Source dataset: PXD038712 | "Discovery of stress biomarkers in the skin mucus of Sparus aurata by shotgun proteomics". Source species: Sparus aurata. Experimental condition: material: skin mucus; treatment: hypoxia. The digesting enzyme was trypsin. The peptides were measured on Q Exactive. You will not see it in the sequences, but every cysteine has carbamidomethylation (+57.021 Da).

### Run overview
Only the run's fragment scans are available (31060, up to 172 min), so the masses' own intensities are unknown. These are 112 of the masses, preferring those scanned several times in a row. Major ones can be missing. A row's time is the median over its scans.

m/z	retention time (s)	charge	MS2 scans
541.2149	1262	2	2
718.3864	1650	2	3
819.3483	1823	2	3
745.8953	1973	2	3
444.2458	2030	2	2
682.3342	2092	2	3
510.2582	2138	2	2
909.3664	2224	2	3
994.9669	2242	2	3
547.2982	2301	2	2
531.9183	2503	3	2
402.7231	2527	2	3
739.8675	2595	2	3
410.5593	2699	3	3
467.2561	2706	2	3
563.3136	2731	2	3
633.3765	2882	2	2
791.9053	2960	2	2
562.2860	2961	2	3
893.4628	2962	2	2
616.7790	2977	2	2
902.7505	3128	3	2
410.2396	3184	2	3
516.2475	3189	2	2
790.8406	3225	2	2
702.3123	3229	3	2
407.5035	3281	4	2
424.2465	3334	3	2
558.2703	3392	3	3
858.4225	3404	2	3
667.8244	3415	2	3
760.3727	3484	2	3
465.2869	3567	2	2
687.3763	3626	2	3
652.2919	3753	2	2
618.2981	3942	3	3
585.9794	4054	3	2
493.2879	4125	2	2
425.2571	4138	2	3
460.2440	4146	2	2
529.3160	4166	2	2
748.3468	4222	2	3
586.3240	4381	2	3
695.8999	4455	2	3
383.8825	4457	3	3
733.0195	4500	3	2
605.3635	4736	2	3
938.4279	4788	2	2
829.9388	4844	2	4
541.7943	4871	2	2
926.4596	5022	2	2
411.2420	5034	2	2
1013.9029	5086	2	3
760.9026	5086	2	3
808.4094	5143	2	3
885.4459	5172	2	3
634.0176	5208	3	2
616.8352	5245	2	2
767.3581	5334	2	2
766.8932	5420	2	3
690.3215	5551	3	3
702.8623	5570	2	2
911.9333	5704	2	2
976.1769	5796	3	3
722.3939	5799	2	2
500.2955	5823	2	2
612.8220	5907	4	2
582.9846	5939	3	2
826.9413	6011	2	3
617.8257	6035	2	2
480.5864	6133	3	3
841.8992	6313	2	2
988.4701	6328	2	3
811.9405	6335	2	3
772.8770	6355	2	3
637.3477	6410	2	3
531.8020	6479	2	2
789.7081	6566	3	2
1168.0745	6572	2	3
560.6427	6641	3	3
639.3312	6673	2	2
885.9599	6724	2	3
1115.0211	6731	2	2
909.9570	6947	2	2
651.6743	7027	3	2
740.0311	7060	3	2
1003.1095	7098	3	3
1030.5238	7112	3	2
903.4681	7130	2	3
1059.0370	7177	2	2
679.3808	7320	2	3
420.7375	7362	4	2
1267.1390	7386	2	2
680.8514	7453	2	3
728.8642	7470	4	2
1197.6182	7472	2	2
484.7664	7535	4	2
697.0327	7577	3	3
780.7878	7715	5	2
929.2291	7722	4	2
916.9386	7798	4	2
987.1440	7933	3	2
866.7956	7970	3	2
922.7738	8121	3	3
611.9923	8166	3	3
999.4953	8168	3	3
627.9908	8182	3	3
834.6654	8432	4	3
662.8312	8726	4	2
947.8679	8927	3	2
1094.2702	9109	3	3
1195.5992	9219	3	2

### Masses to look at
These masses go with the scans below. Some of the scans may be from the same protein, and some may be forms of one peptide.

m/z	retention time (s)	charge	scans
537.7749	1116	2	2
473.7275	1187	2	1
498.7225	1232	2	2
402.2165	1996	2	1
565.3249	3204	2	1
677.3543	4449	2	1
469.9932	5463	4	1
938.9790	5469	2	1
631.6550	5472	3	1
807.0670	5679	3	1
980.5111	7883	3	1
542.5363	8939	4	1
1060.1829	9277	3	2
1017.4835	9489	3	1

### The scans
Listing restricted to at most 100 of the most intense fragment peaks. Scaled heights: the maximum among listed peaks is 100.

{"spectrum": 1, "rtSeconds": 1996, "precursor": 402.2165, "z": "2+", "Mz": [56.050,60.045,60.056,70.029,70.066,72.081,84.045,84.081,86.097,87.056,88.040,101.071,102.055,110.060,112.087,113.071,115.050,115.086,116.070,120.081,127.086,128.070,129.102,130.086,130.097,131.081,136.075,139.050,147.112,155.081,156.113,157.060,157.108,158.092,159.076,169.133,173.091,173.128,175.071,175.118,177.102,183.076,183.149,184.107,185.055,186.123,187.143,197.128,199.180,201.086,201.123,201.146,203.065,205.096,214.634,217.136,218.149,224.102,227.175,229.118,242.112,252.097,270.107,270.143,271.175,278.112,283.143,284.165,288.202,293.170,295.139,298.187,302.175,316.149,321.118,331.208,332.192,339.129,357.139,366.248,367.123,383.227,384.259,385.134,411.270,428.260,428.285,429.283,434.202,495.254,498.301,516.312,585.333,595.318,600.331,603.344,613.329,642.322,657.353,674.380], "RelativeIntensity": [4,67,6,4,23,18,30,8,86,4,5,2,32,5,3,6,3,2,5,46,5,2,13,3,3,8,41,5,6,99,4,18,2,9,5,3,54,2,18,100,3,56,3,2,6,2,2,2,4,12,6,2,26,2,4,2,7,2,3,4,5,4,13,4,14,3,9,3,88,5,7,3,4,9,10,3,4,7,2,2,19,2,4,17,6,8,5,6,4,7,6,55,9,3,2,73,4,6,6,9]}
Leading candidate: EASDLLR (prob. 0.98)
Source protein: EF-hand domain-containing protein (A0A671W847)
Interpreted peaks:
- y1, 175.118
- y2, 288.202
- imm(L/I), 86.097
- y5, 603.344
- imm(S), 60.045
- b2-18, 183.076
- y4, 516.312
- a2, 173.091
- a1, 102.055
- imm(E-18), 84.045
- int(SD), 203.065
- int(SD-28), 175.071
- b4-18, 385.134
- y2-17, 271.175
- b3-18, 270.107
- b2, 201.086
- y6, 674.380
- y5-18, 585.333
- int(SDL), 316.149
- y1-17, 158.092
- int(AS-28), 131.081
- y4-18, 498.301
- int(DL-28), 201.123
- int(SD-18), 185.055
- y6-17, 657.353
- int(AS), 159.076
- y5-18^2+, 293.170
- imm(D), 88.040
- int(LL-28), 199.180
- y3-17, 384.259
- y5^2+, 302.175
- int(DL), 229.118
- imm(R-17), 112.087
- int(LL), 227.175
- y1-18, 157.108

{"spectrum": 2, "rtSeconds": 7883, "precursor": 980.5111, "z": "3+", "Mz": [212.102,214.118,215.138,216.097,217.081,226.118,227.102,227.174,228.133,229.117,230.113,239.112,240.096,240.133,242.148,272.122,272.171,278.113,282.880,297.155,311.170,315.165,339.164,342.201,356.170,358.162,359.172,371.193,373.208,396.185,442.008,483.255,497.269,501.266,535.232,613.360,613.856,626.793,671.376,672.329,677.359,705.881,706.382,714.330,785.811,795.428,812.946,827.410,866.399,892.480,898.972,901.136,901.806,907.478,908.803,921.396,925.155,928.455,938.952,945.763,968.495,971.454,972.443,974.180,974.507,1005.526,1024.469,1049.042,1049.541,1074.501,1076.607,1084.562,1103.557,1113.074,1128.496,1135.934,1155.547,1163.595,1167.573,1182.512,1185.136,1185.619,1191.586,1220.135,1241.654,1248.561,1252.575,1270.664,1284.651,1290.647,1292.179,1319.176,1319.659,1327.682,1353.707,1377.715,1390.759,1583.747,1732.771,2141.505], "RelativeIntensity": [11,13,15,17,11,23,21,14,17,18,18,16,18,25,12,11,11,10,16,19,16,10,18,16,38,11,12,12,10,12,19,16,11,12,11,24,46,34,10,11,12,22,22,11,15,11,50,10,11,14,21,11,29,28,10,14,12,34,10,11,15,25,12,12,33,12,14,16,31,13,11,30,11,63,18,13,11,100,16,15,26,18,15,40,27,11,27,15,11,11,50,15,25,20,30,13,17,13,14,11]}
Leading candidate: SVVNTLTGASNVGDTLPTGQLSNVPWRR (prob. 0.90)
Source protein: AP-3 complex subunit mu-1 (AP3M1, A0A671YTX0)
Interpreted peaks:
- y22^2+, 1163.595
- y21^2+, 1113.074
- y14^2+, 812.946
- y23^2+, 1220.135
- p-18^3+, 974.507
- y19^2+ 13C, 1049.541
- y20^2+, 1084.562
- y12^2+ 13C, 706.382
- y12^2+, 705.881
- y16^2+, 898.972
- y25^2+, 1327.682
- int(VNT-18), 297.155
- int(TGA), 230.113
- int(GAS), 216.097
- int(NVP), 311.170
- b5-18, 483.255
- y19^2+, 1049.042
- y25-17^2+, 1319.176
- y24^2+, 1270.664
- y18^2+, 1005.526
- b5, 501.266
- int(TGA-18), 212.102
- int(VGD), 272.122
- int(PTGQL), 497.269
- int(TLTG), 373.208
- int(VNT), 315.165

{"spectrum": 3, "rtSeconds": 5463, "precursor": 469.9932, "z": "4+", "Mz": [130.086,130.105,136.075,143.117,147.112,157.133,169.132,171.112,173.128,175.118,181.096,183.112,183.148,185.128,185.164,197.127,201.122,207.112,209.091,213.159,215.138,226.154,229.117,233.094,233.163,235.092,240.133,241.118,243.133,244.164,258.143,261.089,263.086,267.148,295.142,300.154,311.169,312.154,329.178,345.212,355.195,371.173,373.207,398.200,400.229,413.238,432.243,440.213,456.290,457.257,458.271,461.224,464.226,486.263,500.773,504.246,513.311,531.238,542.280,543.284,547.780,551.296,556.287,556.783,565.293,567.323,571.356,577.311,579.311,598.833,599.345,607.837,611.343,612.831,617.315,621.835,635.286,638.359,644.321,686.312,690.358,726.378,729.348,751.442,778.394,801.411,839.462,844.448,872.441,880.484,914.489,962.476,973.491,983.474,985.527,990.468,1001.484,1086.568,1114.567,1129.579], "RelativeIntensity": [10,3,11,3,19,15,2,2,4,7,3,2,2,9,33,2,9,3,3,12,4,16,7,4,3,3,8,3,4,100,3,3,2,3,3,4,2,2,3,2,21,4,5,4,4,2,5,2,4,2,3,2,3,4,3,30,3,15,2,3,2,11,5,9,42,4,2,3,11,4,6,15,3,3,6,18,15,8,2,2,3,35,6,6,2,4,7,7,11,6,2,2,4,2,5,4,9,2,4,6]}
Leading candidate: KEASDLLRSELMMEPK (prob. 0.99)
Source protein: EF-hand domain-containing protein (A0A671W847)
Interpreted peaks:
- y2, 244.164
- b10^2+, 565.293
- y4, 504.246
- y3-18, 355.195
- y1, 147.112
- b11^2+, 621.835
- y2-18, 226.154
- b5, 531.238
- y5, 635.286
- y1-17, 130.086
- int(DL-28), 201.122
- b10-17^2+, 556.783
- b2-18, 240.133
- int(DL), 229.117
- y10^2+, 617.315
- b10, 1129.579
- b10-18^2+, 556.287
- y3, 373.207
- int(EL-28), 215.138
- int(EL), 243.133
- int(LRSE), 486.263
- int(ME-28), 233.094
- b4-18, 398.200
- b11-18^2+, 612.831
- b2, 258.143
- b9^2+, 500.773
- int(ME), 261.089
- int(MM-28), 235.092
- b3, 329.178
- b2-17, 241.118
- b8^2+, 457.257
- b6, 644.321
- b3-18, 311.169
- int(MM), 263.086
- b3-17, 312.154
Apparently also in the isolation window: VLFFSTPK/2 at m/z 469.77, with b2 213.159, y3 345.212, y4 432.243, y5 579.311, y6 726.378, y7 839.462

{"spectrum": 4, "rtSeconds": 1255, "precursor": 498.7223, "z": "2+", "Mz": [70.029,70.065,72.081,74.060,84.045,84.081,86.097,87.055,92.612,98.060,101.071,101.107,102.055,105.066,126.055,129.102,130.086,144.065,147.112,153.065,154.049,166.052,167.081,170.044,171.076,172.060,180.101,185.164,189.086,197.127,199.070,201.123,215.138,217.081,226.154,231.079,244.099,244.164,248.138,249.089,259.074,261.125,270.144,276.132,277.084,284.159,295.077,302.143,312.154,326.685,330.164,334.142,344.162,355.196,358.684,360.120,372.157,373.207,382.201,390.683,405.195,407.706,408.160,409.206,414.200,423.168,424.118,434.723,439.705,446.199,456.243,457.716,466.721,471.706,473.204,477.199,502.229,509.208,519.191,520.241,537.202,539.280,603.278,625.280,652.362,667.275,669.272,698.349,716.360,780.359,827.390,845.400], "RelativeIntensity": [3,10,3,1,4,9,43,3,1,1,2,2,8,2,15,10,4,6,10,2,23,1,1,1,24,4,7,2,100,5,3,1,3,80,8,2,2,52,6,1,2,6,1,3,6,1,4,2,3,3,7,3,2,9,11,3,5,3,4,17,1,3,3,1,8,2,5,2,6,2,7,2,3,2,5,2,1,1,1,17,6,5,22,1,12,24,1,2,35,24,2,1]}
Compared with scan 3, the neutral mass is about 880.51 Da lighter. The peaks in common include scan 3's y1, y2 and y3.
Leading candidate: SELM[Oxidation]M[Oxidation]EPK (prob. 0.99)
Source protein: EF-hand domain-containing protein (A0A671W847)
Interpreted peaks:
- a2, 189.086
- b2, 217.081
- y2, 244.164
- imm(L/I), 86.097
- y6-64, 716.360
- y5, 667.275
- y6, 780.359
- y5-64, 603.278
- y4, 520.241
- y6^2+, 390.683
- y6-64^2+, 358.684
- y1, 147.112
- y1-18, 129.102
- imm(P), 70.065
- y3-18, 355.196
- imm(K-17), 84.081
- imm(E), 102.055
- y2-18, 226.154
- b3, 330.164
- y4-64, 456.243
- int(LM[Oxidation]), 261.125
- int(M[Oxidation]E), 277.084
- int(ELM[Oxidation]M[Oxidation]), 537.202
- int(M[Oxidation]M[Oxidation]E), 424.118
- int(M[Oxidation]M[Oxidation]), 295.077
- imm(E-18), 84.045
- y1-17, 130.086
- y3, 373.207
- y5^2+, 334.142
- b2-18, 199.070
- int(LM[Oxidation]M[Oxidation]), 408.160
- p-64^2+, 466.721
- b3-18, 312.154
- imm(K), 101.107
- y5-64^2+, 302.143
- int(M[Oxidation]E-18), 259.074
- y7-18^2+, 446.199
- b4, 477.199
- y7-64, 845.400
- int(M[Oxidation]E-28), 249.089
- y4-18, 502.229

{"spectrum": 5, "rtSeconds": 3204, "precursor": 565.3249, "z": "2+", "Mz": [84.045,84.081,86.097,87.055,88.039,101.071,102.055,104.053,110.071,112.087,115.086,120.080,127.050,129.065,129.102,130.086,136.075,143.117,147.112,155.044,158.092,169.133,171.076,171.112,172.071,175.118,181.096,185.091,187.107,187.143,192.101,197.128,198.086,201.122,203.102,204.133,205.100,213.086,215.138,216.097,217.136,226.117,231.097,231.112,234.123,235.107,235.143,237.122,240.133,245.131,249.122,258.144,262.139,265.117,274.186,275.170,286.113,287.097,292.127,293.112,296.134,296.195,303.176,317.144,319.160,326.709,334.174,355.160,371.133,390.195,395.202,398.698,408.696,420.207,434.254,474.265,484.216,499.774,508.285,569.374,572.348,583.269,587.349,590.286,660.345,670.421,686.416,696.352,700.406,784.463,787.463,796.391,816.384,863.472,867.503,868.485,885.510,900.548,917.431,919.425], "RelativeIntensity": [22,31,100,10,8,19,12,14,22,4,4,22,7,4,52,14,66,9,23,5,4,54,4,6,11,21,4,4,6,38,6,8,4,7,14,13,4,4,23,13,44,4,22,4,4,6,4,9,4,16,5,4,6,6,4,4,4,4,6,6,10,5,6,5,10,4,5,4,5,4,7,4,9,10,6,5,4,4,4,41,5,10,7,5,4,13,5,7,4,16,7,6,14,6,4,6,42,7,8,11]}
Leading candidate: LMTNTPVVVR (prob. 0.99)
Source protein: Pyrroline-5-carboxylate reductase (pycr1a, A0A671YRW2)
Interpreted peaks:
- imm(L/I), 86.097
- a2, 217.136
- y8, 885.510
- y5, 569.374
- y1, 175.118
- y7, 784.463
- b2, 245.131
- imm(M), 104.053
- y6, 670.421
- imm(N), 87.055
- y8-17, 868.485
- y8-18^2+, 434.254
- int(TNT), 317.144
- int(PVV), 296.195
- y8-18, 867.503
- y9-18^2+, 499.774
- y6-18^2+, 326.709
- y1-17, 158.092
- imm(R-17), 112.087
- y2, 274.186

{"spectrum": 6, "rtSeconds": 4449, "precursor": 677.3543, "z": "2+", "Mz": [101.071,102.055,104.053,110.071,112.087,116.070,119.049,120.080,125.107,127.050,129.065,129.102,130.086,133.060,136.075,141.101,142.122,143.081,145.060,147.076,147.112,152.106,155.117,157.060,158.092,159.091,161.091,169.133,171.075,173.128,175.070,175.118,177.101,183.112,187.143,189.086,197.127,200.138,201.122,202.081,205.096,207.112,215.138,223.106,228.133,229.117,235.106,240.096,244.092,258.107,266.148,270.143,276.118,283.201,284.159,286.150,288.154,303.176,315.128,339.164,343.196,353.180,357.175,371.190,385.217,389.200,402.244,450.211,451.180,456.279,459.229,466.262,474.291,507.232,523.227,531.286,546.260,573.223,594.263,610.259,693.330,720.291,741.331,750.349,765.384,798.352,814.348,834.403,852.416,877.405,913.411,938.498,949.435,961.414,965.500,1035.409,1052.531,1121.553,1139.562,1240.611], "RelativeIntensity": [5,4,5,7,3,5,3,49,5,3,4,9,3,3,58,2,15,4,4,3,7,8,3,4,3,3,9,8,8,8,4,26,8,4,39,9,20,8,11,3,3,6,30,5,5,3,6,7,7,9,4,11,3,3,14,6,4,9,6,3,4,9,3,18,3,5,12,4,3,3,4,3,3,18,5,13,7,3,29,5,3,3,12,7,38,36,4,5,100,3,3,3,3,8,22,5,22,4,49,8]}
Leading candidate: LTSSLSSFEVQR (prob. 0.99)
Source protein: Tubulin folding cofactor B (TBCB, A0A671VWR8)
Interpreted peaks:
- y7, 852.416
- imm(F), 120.080
- y10, 1139.562
- a2, 187.143
- y6, 765.384
- b2, 215.138
- y1, 175.118
- y8, 965.500
- y9, 1052.531
- b2-18, 197.127
- b4-18, 371.190
- b3-18, 284.159
- y4, 531.286
- y3, 402.244
- int(SSL-18), 270.143
- int(SL), 201.122
- int(TS-28), 161.091
- int(TS), 189.086
- int(TSS-18), 258.107
- y2, 303.176
- y11, 1240.611
- int(TS-18), 171.075
- int(SL-28), 173.128
- int(VQ-28), 200.138
- y2-17, 286.150
- int(SF-28), 207.112
- int(SF), 235.106
- b4, 389.200
- y7-18, 834.403
- int(VQ), 228.133
- imm(Q), 101.071
- y10-18, 1121.553
- int(SSL), 288.154
- int(SS), 175.070
- imm(E), 102.055
- int(SL-18), 183.112
- int(SS-18), 157.060
- int(SSFE), 451.180
- y1-17, 158.092
- int(SS-28), 147.076
- imm(R-17), 112.087
- int(EVQ), 357.175
- int(EVQ-18), 339.164
- int(EV), 229.117
- int(TSS), 276.118
- y3-17, 385.217

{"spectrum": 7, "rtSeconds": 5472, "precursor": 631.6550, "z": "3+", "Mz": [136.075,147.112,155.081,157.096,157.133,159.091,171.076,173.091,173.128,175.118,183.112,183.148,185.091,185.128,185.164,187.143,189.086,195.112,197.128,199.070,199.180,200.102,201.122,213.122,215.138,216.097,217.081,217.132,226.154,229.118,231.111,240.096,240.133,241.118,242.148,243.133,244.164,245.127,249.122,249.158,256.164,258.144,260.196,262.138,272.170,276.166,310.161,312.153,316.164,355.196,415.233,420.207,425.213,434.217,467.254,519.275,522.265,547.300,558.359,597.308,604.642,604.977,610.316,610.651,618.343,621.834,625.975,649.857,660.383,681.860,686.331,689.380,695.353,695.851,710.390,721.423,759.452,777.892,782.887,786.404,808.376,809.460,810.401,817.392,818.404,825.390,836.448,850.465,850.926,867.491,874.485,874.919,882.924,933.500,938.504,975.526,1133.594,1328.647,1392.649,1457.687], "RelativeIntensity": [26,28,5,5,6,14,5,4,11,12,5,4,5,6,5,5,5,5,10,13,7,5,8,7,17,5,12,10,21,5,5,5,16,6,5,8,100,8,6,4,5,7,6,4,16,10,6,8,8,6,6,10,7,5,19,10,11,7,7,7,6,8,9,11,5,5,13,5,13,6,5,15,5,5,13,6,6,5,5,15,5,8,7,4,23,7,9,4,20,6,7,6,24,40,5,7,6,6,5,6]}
Against scan 3, this peptide measures about 16.00 Da heavier. Shared peaks include that scan's b2, b11^2+, y1 and y2.
Leading candidate: KEASDLLRSELM[Oxidation]MEPK (prob. 0.90); KEASDLLRSELMM[Oxidation]EPK (prob. 0.05)
These differ only in where the modification sits.
Source protein: EF-hand domain-containing protein (A0A671W847)
Interpreted peaks, taking the likeliest candidate:
- y2, 244.164
- y1, 147.112
- y15^2+, 882.924
- y14^2+, 818.404
- y2-18, 226.154
- y15-64^2+, 850.926
- b2-18, 240.133
- y14-64^2+, 786.404
- p-17^3+, 625.975
- p-64^3+ 13C, 610.651
- p-64^3+, 610.316
- b3-17, 312.153
- b14^2+, 825.390
- b2, 258.144
- y11^2+, 681.860
- b2-17, 241.118
- y3-18, 355.196
- y11-64^2+, 649.857
- b11^2+, 621.834
- y13^2+, 782.887
- b12^2+ 13C, 695.851
- b12^2+, 695.353

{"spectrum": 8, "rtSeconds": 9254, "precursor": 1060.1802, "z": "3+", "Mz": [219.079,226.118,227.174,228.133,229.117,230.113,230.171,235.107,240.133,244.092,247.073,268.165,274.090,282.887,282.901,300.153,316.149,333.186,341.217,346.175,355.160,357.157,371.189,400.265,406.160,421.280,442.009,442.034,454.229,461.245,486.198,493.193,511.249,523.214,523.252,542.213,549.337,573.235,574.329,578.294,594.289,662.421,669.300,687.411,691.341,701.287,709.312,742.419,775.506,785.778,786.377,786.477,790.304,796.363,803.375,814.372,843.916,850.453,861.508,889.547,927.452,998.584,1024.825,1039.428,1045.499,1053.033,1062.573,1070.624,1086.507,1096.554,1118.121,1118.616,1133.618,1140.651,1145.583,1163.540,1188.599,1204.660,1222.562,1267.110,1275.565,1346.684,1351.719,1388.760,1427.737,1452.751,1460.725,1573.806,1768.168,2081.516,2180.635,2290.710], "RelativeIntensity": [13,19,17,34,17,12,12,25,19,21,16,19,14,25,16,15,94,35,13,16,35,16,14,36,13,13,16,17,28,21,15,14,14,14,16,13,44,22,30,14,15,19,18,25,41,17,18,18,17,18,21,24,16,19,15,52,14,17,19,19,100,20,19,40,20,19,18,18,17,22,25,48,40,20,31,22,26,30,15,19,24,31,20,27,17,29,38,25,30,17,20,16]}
Leading candidate: SLDMDGNGVVSFEEFVTFAAAMTM[Oxidation]VLPRK (prob. 0.50); SLDMDGNGVVSFEEFVTFAAAM[Oxidation]TMVLPRK (prob. 0.40)
These differ only in where the modification sits.
Source protein: EF-hand domain-containing protein (A0A671W847)
Interpreted peaks, taking the likeliest candidate:
- b3, 316.149
- y10, 1133.618
- y3, 400.265
- y20^2+, 1145.583
- y11, 1204.660
- y13, 1452.751
- y12, 1351.719
- y11-64, 1140.651
- y9-64, 998.584
- y9, 1062.573
- y6-17, 742.419
- b8, 790.304
- b12, 1222.562

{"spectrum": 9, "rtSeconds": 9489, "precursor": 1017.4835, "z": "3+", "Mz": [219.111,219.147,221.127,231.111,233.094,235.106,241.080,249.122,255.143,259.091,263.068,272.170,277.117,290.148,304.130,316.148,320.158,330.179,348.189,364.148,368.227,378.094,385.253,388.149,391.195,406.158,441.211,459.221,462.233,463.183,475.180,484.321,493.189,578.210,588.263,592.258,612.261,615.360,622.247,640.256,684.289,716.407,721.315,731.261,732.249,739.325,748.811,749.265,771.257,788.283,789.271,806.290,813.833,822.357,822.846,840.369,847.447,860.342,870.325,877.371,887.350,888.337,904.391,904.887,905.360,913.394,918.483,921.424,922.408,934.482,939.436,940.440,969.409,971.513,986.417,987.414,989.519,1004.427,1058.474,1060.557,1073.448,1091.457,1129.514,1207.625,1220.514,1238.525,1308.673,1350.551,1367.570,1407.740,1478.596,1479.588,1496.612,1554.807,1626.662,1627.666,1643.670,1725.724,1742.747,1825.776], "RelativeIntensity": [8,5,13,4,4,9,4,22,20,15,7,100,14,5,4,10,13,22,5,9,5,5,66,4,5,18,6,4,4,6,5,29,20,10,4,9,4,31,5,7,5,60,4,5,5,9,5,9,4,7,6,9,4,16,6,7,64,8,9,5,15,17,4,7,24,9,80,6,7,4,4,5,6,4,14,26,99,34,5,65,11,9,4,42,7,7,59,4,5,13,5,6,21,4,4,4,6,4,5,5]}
Leading candidate: SLDM[Oxidation]DGNGVVSFEEFVTFAAAMTMVLPR (prob. 0.99)
Source protein: EF-hand domain-containing protein (A0A671W847)
Interpreted peaks:
- y2, 272.170
- y9, 989.519
- y8, 918.483
- y3, 385.253
- y10, 1060.557
- y7, 847.447
- y6, 716.407
- y12, 1308.673
- y11, 1207.625
- b10, 1004.427
- y5, 615.360
- y4, 484.321
- b9, 905.360
- int(TF), 249.122
- int(FVT-18), 330.179
- b14, 1496.612
- int(SFEE), 493.189
- y2-17, 255.143
- int(FEE), 406.158
- b9-17, 888.337
- b9-18, 887.350
- int(EE), 259.091
- b10-18, 986.417
- int(FE), 277.117
- int(TFA), 320.158
- y13, 1407.740
- int(TF-28), 221.127
- b11-18, 1073.448
- b5, 578.210
- b3, 316.148
- int(SF), 235.106
- b7, 749.265
- b11, 1091.457
- b8, 806.290
- int(SFE), 364.148
- int(FA), 219.111
- b12, 1238.525
- b12-18, 1220.514
- b8-18, 788.283
- int(DM[Oxidation]), 263.068
- b14-17, 1479.588
- b15, 1643.670
- b4, 463.183
- b8-17, 789.271
- int(FAA), 290.148
- y3-17, 368.227
- int(DM[Oxidation]D), 378.094
- int(TFAA), 391.195
- a9, 877.371
- b13, 1367.570
- b16, 1742.747
- b17-18, 1825.776
- b14-18, 1478.596
- int(FVT), 348.189
- b7-17, 732.249
- b7-18, 731.261
- int(FEE-18), 388.149
- b15-17 13C, 1627.666
- int(MT), 233.094
- int(TF-18), 231.111
- b16-17, 1725.724
- b15-17, 1626.662
- y9-18, 971.513
- y14, 1554.807
- b13-17, 1350.551
- int(AMT), 304.130
- int(EE-18), 241.080

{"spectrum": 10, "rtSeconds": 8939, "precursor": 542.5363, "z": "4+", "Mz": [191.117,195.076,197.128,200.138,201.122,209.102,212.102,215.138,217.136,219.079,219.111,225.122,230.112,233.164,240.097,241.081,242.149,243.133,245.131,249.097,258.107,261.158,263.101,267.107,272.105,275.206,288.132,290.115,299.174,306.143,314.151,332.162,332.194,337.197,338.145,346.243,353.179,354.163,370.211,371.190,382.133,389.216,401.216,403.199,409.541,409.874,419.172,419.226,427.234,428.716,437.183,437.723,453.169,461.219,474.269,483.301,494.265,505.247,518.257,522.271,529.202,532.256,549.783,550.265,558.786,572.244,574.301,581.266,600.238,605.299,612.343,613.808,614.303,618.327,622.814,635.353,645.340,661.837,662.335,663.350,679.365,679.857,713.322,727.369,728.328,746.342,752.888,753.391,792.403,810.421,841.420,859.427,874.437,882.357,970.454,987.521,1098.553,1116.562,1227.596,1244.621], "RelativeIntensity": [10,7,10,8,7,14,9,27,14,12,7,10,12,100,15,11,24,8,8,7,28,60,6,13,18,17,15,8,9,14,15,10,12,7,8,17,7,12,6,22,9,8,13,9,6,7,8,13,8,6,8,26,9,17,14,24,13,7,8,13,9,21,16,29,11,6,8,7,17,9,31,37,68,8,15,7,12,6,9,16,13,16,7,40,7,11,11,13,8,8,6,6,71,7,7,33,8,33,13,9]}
Leading candidate: LFASMIFLQEIFDEHAKK (prob. 0.99)
Source protein: EF-hand domain-containing protein (A0A671W847)
Interpreted peaks:
- a2, 233.164
- y7, 874.437
- y10-17^2+, 614.303
- b2, 261.158
- y6, 727.369
- y10-18^2+, 613.808
- y9, 1116.562
- y8, 987.521
- y5, 612.343
- b5, 550.265
- int(QE), 258.107
- int(EI-28), 215.138
- y7^2+, 437.723
- y4, 483.301
- int(LQ), 242.149
- int(LQE), 371.190
- b5-18, 532.256
- int(ASM-18), 272.105
- y3, 346.243
- y2, 275.206
- y9-18^2+, 549.783
- b6, 663.350
- int(QE-18), 240.097
- int(FAS-18), 288.132
- y10^2+, 622.814
- int(SMI-18), 314.151
- int(MI-28), 217.136
- int(FAS), 306.143
- int(HA), 209.102
- y10-17, 1227.596
- b4-18, 401.216
- y12^2+ 13C, 753.391
- b4, 419.226
- a5, 522.271
- y8^2+, 494.265
- int(EH), 267.107
- int(QE-28), 230.112
- int(SM), 219.079
- b3, 332.194
- b6-18, 645.340
- y12^2+, 752.888
- y9^2+, 558.786
- int(EI-18), 225.122
- int(FA-28), 191.117
- int(SMI), 332.162
- int(ASMI), 403.199
- y10, 1244.621
- int(FDEH), 529.202
- int(DEHA), 453.169
- int(DEH), 382.133
- int(EHA), 338.145
- int(FLQE), 518.257
- int(ASM), 290.115
- int(AK), 200.138
- y9-18, 1098.553
- int(FLQ), 389.216
- int(MI), 245.131
- b7, 810.421
- int(EI), 243.133
- b7-18, 792.403
- int(FASM), 437.183
- int(FA), 219.111
- a6, 635.353
- int(LQE-18), 353.179
- int(HAK), 337.197
- int(EH-18), 249.097
- int(FD), 263.101
- y7-18^2+, 428.716

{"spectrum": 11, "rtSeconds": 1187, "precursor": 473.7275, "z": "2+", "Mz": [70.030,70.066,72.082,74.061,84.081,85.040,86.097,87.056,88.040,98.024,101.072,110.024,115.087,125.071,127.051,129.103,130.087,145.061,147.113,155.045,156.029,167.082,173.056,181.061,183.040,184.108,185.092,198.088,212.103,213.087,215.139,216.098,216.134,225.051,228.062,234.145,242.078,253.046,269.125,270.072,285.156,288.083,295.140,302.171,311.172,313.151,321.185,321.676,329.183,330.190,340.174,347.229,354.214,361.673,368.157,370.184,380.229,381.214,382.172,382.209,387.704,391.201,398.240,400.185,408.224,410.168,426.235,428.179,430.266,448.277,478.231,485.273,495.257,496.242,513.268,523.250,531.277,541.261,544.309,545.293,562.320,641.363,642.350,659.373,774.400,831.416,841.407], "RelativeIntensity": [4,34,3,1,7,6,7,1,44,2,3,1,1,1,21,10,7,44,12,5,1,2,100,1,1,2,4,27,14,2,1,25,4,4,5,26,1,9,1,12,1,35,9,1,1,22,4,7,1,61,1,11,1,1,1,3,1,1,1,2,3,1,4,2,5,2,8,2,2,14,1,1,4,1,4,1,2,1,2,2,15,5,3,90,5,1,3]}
Leading candidate: DGDPNTLSK (prob. 0.99)
Source protein: EF-hand domain-containing protein (A0A671W847)
Interpreted peaks:
- b2, 173.056
- y6, 659.373
- y6^2+, 330.190
- a2, 145.061
- a1, 88.040
- b3, 288.083
- imm(P), 70.066
- int(NT-18), 198.088
- y2, 234.145
- int(NT), 216.098
- int(PNT), 313.151
- y5, 562.320
- int(PN), 212.103
- y4, 448.277
- y1, 147.113
- b3-18, 270.072
- y3, 347.229
- y1-18, 129.103
- int(PNT-18), 295.140
- int(PNTL), 426.235
- y1-17, 130.087
- imm(K-17), 84.081
- imm(L/I), 86.097
- y6-17^2+, 321.676
- y7, 774.400
- y6-18, 641.363
- b2-18, 155.045
- y2-18, 216.134
- y6-18^2+, 321.185
- int(PNTLS), 513.268
- int(DP-28), 185.092
- y6-17, 642.350
- y7^2+, 387.704
- y5-17, 545.293
- int(PN-28), 184.108
- int(DPNT), 428.179
- y4-18, 430.266
- int(DP), 213.087
- y5-18, 544.309
- imm(N), 87.056
- imm(T), 74.061
- int(NTL), 329.183
- int(TLS), 302.171
- int(NTL-18), 311.172
- y8, 831.416
- int(TL), 215.139

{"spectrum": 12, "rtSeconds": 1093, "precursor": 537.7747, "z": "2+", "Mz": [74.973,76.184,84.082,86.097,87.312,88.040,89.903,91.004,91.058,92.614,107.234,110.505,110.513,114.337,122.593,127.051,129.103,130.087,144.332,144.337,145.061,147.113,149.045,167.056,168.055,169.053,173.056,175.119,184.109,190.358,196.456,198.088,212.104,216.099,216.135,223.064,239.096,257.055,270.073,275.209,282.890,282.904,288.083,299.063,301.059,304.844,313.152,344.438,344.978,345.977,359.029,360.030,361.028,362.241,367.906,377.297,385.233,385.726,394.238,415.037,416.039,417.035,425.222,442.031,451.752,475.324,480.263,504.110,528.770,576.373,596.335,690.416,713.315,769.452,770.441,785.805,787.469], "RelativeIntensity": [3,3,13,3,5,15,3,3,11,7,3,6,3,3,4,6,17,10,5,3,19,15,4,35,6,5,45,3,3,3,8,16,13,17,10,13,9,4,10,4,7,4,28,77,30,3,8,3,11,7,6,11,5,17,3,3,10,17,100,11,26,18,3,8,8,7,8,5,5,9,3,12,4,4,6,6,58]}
Compared with scan 11, the neutral mass is about 128.09 Da heavier. The peaks in common include that scan's b2, b3 and y1. Shifted by that mass: scan 11's y2 to 362.241 (y3 here), y3 to 475.324 (y4 here), y4 to 576.373 (y5 here), y5 to 690.416 (y6 here), y6 to 787.469 (y7 here).
Leading candidate: DGDPNTLSKK (prob. 0.99)
Source protein: EF-hand domain-containing protein (A0A671W847)
Interpreted peaks:
- y7^2+, 394.238
- y7, 787.469
- b2, 173.056
- b3, 288.083
- a2, 145.061
- y7-17^2+, 385.726
- int(NT), 216.099
- y3, 362.241
- y1-18, 129.103
- int(NT-18), 198.088
- y1, 147.113
- a1, 88.040
- imm(K-17), 84.082
- int(PN), 212.104
- y6, 690.416
- int(SK), 216.135
- y7-18^2+, 385.233
- b3-18, 270.073
- y1-17, 130.087
- y5, 576.373
- y8^2+, 451.752
- y9^2+, 480.263
- int(PNT), 313.152
- y4, 475.324
- y7-17, 770.441
- p-18^2+, 528.770
- y2, 275.209
- y7-18, 769.452
- b7, 713.315
- imm(L/I), 86.097
- int(PN-28), 184.109

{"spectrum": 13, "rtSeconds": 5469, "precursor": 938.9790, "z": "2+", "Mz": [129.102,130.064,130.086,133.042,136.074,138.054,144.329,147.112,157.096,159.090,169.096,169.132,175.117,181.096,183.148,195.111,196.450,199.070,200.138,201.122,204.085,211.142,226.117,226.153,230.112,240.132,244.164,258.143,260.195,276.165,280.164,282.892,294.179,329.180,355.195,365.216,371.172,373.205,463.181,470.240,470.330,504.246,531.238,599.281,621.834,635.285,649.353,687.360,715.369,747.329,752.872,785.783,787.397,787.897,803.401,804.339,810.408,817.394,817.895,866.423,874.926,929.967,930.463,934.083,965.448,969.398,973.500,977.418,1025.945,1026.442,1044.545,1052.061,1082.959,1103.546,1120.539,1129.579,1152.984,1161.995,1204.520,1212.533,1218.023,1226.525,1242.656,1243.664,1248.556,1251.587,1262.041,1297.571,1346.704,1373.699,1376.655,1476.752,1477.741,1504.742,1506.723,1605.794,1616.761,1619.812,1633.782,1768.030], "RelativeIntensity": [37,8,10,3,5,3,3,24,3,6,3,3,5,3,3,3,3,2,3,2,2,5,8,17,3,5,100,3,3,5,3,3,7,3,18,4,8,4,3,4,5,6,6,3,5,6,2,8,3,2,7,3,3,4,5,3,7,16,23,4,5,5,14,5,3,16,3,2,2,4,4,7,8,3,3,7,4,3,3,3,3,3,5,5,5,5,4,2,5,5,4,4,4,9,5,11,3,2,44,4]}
Same neutral mass as scan 3, at another charge and at about the same time. The peaks in common include that scan's b5, b10, b11^2+, y1, y2, y3, y4 and y5.
Leading candidate: KEASDLLRSELMMEPK (prob. 0.99)
Source protein: EF-hand domain-containing protein (A0A671W847)
Interpreted peaks:
- y2, 244.164
- b14, 1633.782
- y1-18, 129.102
- y1, 147.112
- b14^2+ 13C, 817.895
- y3-18, 355.195
- y2-18, 226.153
- b14^2+, 817.394
- p-17^2+, 930.463
- a14, 1605.794
- y1-17, 130.086
- b13, 1504.742
- b12^2+, 687.360
- y14^2+, 810.408
- b10, 1129.579
- b13^2+, 752.872
- y4, 504.246
- b5, 531.238
- y5, 635.285
- p-18^2+, 929.967
- b2-18, 240.132
- b11 13C, 1243.664
- b11^2+, 621.834
- b12, 1373.699
- y11, 1346.704
- b11, 1242.656
- y15^2+, 874.926
- a13, 1476.752
- y3, 373.205
- b14-17, 1616.761
- b2, 258.143
- b3, 329.180
- y9, 1120.539
- y14, 1619.812

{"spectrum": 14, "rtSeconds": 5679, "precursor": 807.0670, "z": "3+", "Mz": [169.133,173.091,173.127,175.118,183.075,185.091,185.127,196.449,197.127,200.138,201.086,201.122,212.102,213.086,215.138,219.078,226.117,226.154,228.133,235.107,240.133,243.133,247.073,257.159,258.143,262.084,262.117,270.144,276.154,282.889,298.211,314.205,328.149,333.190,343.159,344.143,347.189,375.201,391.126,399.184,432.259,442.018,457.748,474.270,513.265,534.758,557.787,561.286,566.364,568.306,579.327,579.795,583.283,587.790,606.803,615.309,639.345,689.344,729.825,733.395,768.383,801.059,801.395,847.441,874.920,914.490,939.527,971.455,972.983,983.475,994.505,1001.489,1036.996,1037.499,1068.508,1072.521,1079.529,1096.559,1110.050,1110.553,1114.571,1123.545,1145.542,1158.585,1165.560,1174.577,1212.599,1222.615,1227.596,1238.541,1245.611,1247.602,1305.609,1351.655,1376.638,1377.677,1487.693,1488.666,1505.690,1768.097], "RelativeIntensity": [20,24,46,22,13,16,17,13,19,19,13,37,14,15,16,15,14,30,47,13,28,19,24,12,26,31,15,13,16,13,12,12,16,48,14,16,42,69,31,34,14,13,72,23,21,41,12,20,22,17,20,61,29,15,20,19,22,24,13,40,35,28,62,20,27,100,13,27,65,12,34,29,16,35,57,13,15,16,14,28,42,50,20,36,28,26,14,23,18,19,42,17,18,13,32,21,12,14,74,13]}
Leading candidate: EASDLLRSELMMEPKQVDAEK (prob. 0.99)
Source protein: EF-hand domain-containing protein (A0A671W847)
Interpreted peaks:
- y8, 914.490
- b13, 1505.690
- y8^2+, 457.748
- p-17^3+, 801.395
- y3, 347.189
- b10, 1114.571
- b11, 1245.611
- b7-17, 768.383
- b18^2+ 13C, 1037.499
- b12, 1376.638
- b9, 1001.489
- p-18^3+, 801.059
- y19^2+ 13C, 1110.553
- y2-18, 258.143
- y10, 1174.577
- y6, 689.344
- a2, 173.091
- int(PKQVDA), 639.345
- y9-18^2+, 513.265
- y5, 561.286
- b11-18, 1227.596
- y11, 1305.609
- int(PKQVD), 568.306
- b10-18, 1096.559
- b18^2+, 1036.996
- y2, 276.154
- y10^2+, 587.790
- int(QVD), 343.159
- y19^2+, 1110.050
- b13-17, 1488.666
- b2-18, 183.075
- b19^2+, 1072.521
- b2, 201.086
- b13-18, 1487.693
- b10^2+, 557.787
- b9-18, 983.475

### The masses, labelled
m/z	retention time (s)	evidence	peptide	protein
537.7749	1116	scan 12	DGDPNTLSKK	EF-hand domain-containing protein (A0A671W847)
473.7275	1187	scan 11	DGDPNTLSK	EF-hand domain-containing protein (A0A671W847)
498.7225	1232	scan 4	SELM[Oxidation]M[Oxidation]EPK	EF-hand domain-containing protein (A0A671W847)
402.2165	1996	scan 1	EASDLLR	EF-hand domain-containing protein (A0A671W847)
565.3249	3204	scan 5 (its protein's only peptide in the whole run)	LMTNTPVVVR	pycr1a (rests on one peptide)
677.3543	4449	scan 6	LTSSLSSFEVQR	TBCB
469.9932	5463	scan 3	KEASDLLRSELMMEPK	EF-hand domain-containing protein (A0A671W847)
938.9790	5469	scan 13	KEASDLLRSELMMEPK	EF-hand domain-containing protein (A0A671W847)
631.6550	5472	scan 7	KEASDLLRSELM[Oxidation]MEPK (site uncertain)	EF-hand domain-containing protein (A0A671W847)
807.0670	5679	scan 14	EASDLLRSELMMEPKQVDAEK	EF-hand domain-containing protein (A0A671W847)
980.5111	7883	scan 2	SVVNTLTGASNVGDTLPTGQLSNVPWRR	AP3M1
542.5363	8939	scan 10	LFASMIFLQEIFDEHAKK	EF-hand domain-containing protein (A0A671W847)
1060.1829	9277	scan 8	SLDMDGNGVVSFEEFVTFAAAMTM[Oxidation]VLPRK (site uncertain)	EF-hand domain-containing protein (A0A671W847)
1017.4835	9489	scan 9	SLDM[Oxidation]DGNGVVSFEEFVTFAAAMTMVLPR	EF-hand domain-containing protein (A0A671W847)

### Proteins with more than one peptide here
- Scans 1, 3, 4, 7, 8, 9, 10, 11, 12, 13 and 14: 9 peptides of EF-hand domain-containing protein (A0A671W847). These scans cover residues 4-52 and 56-84 of its 88 residues.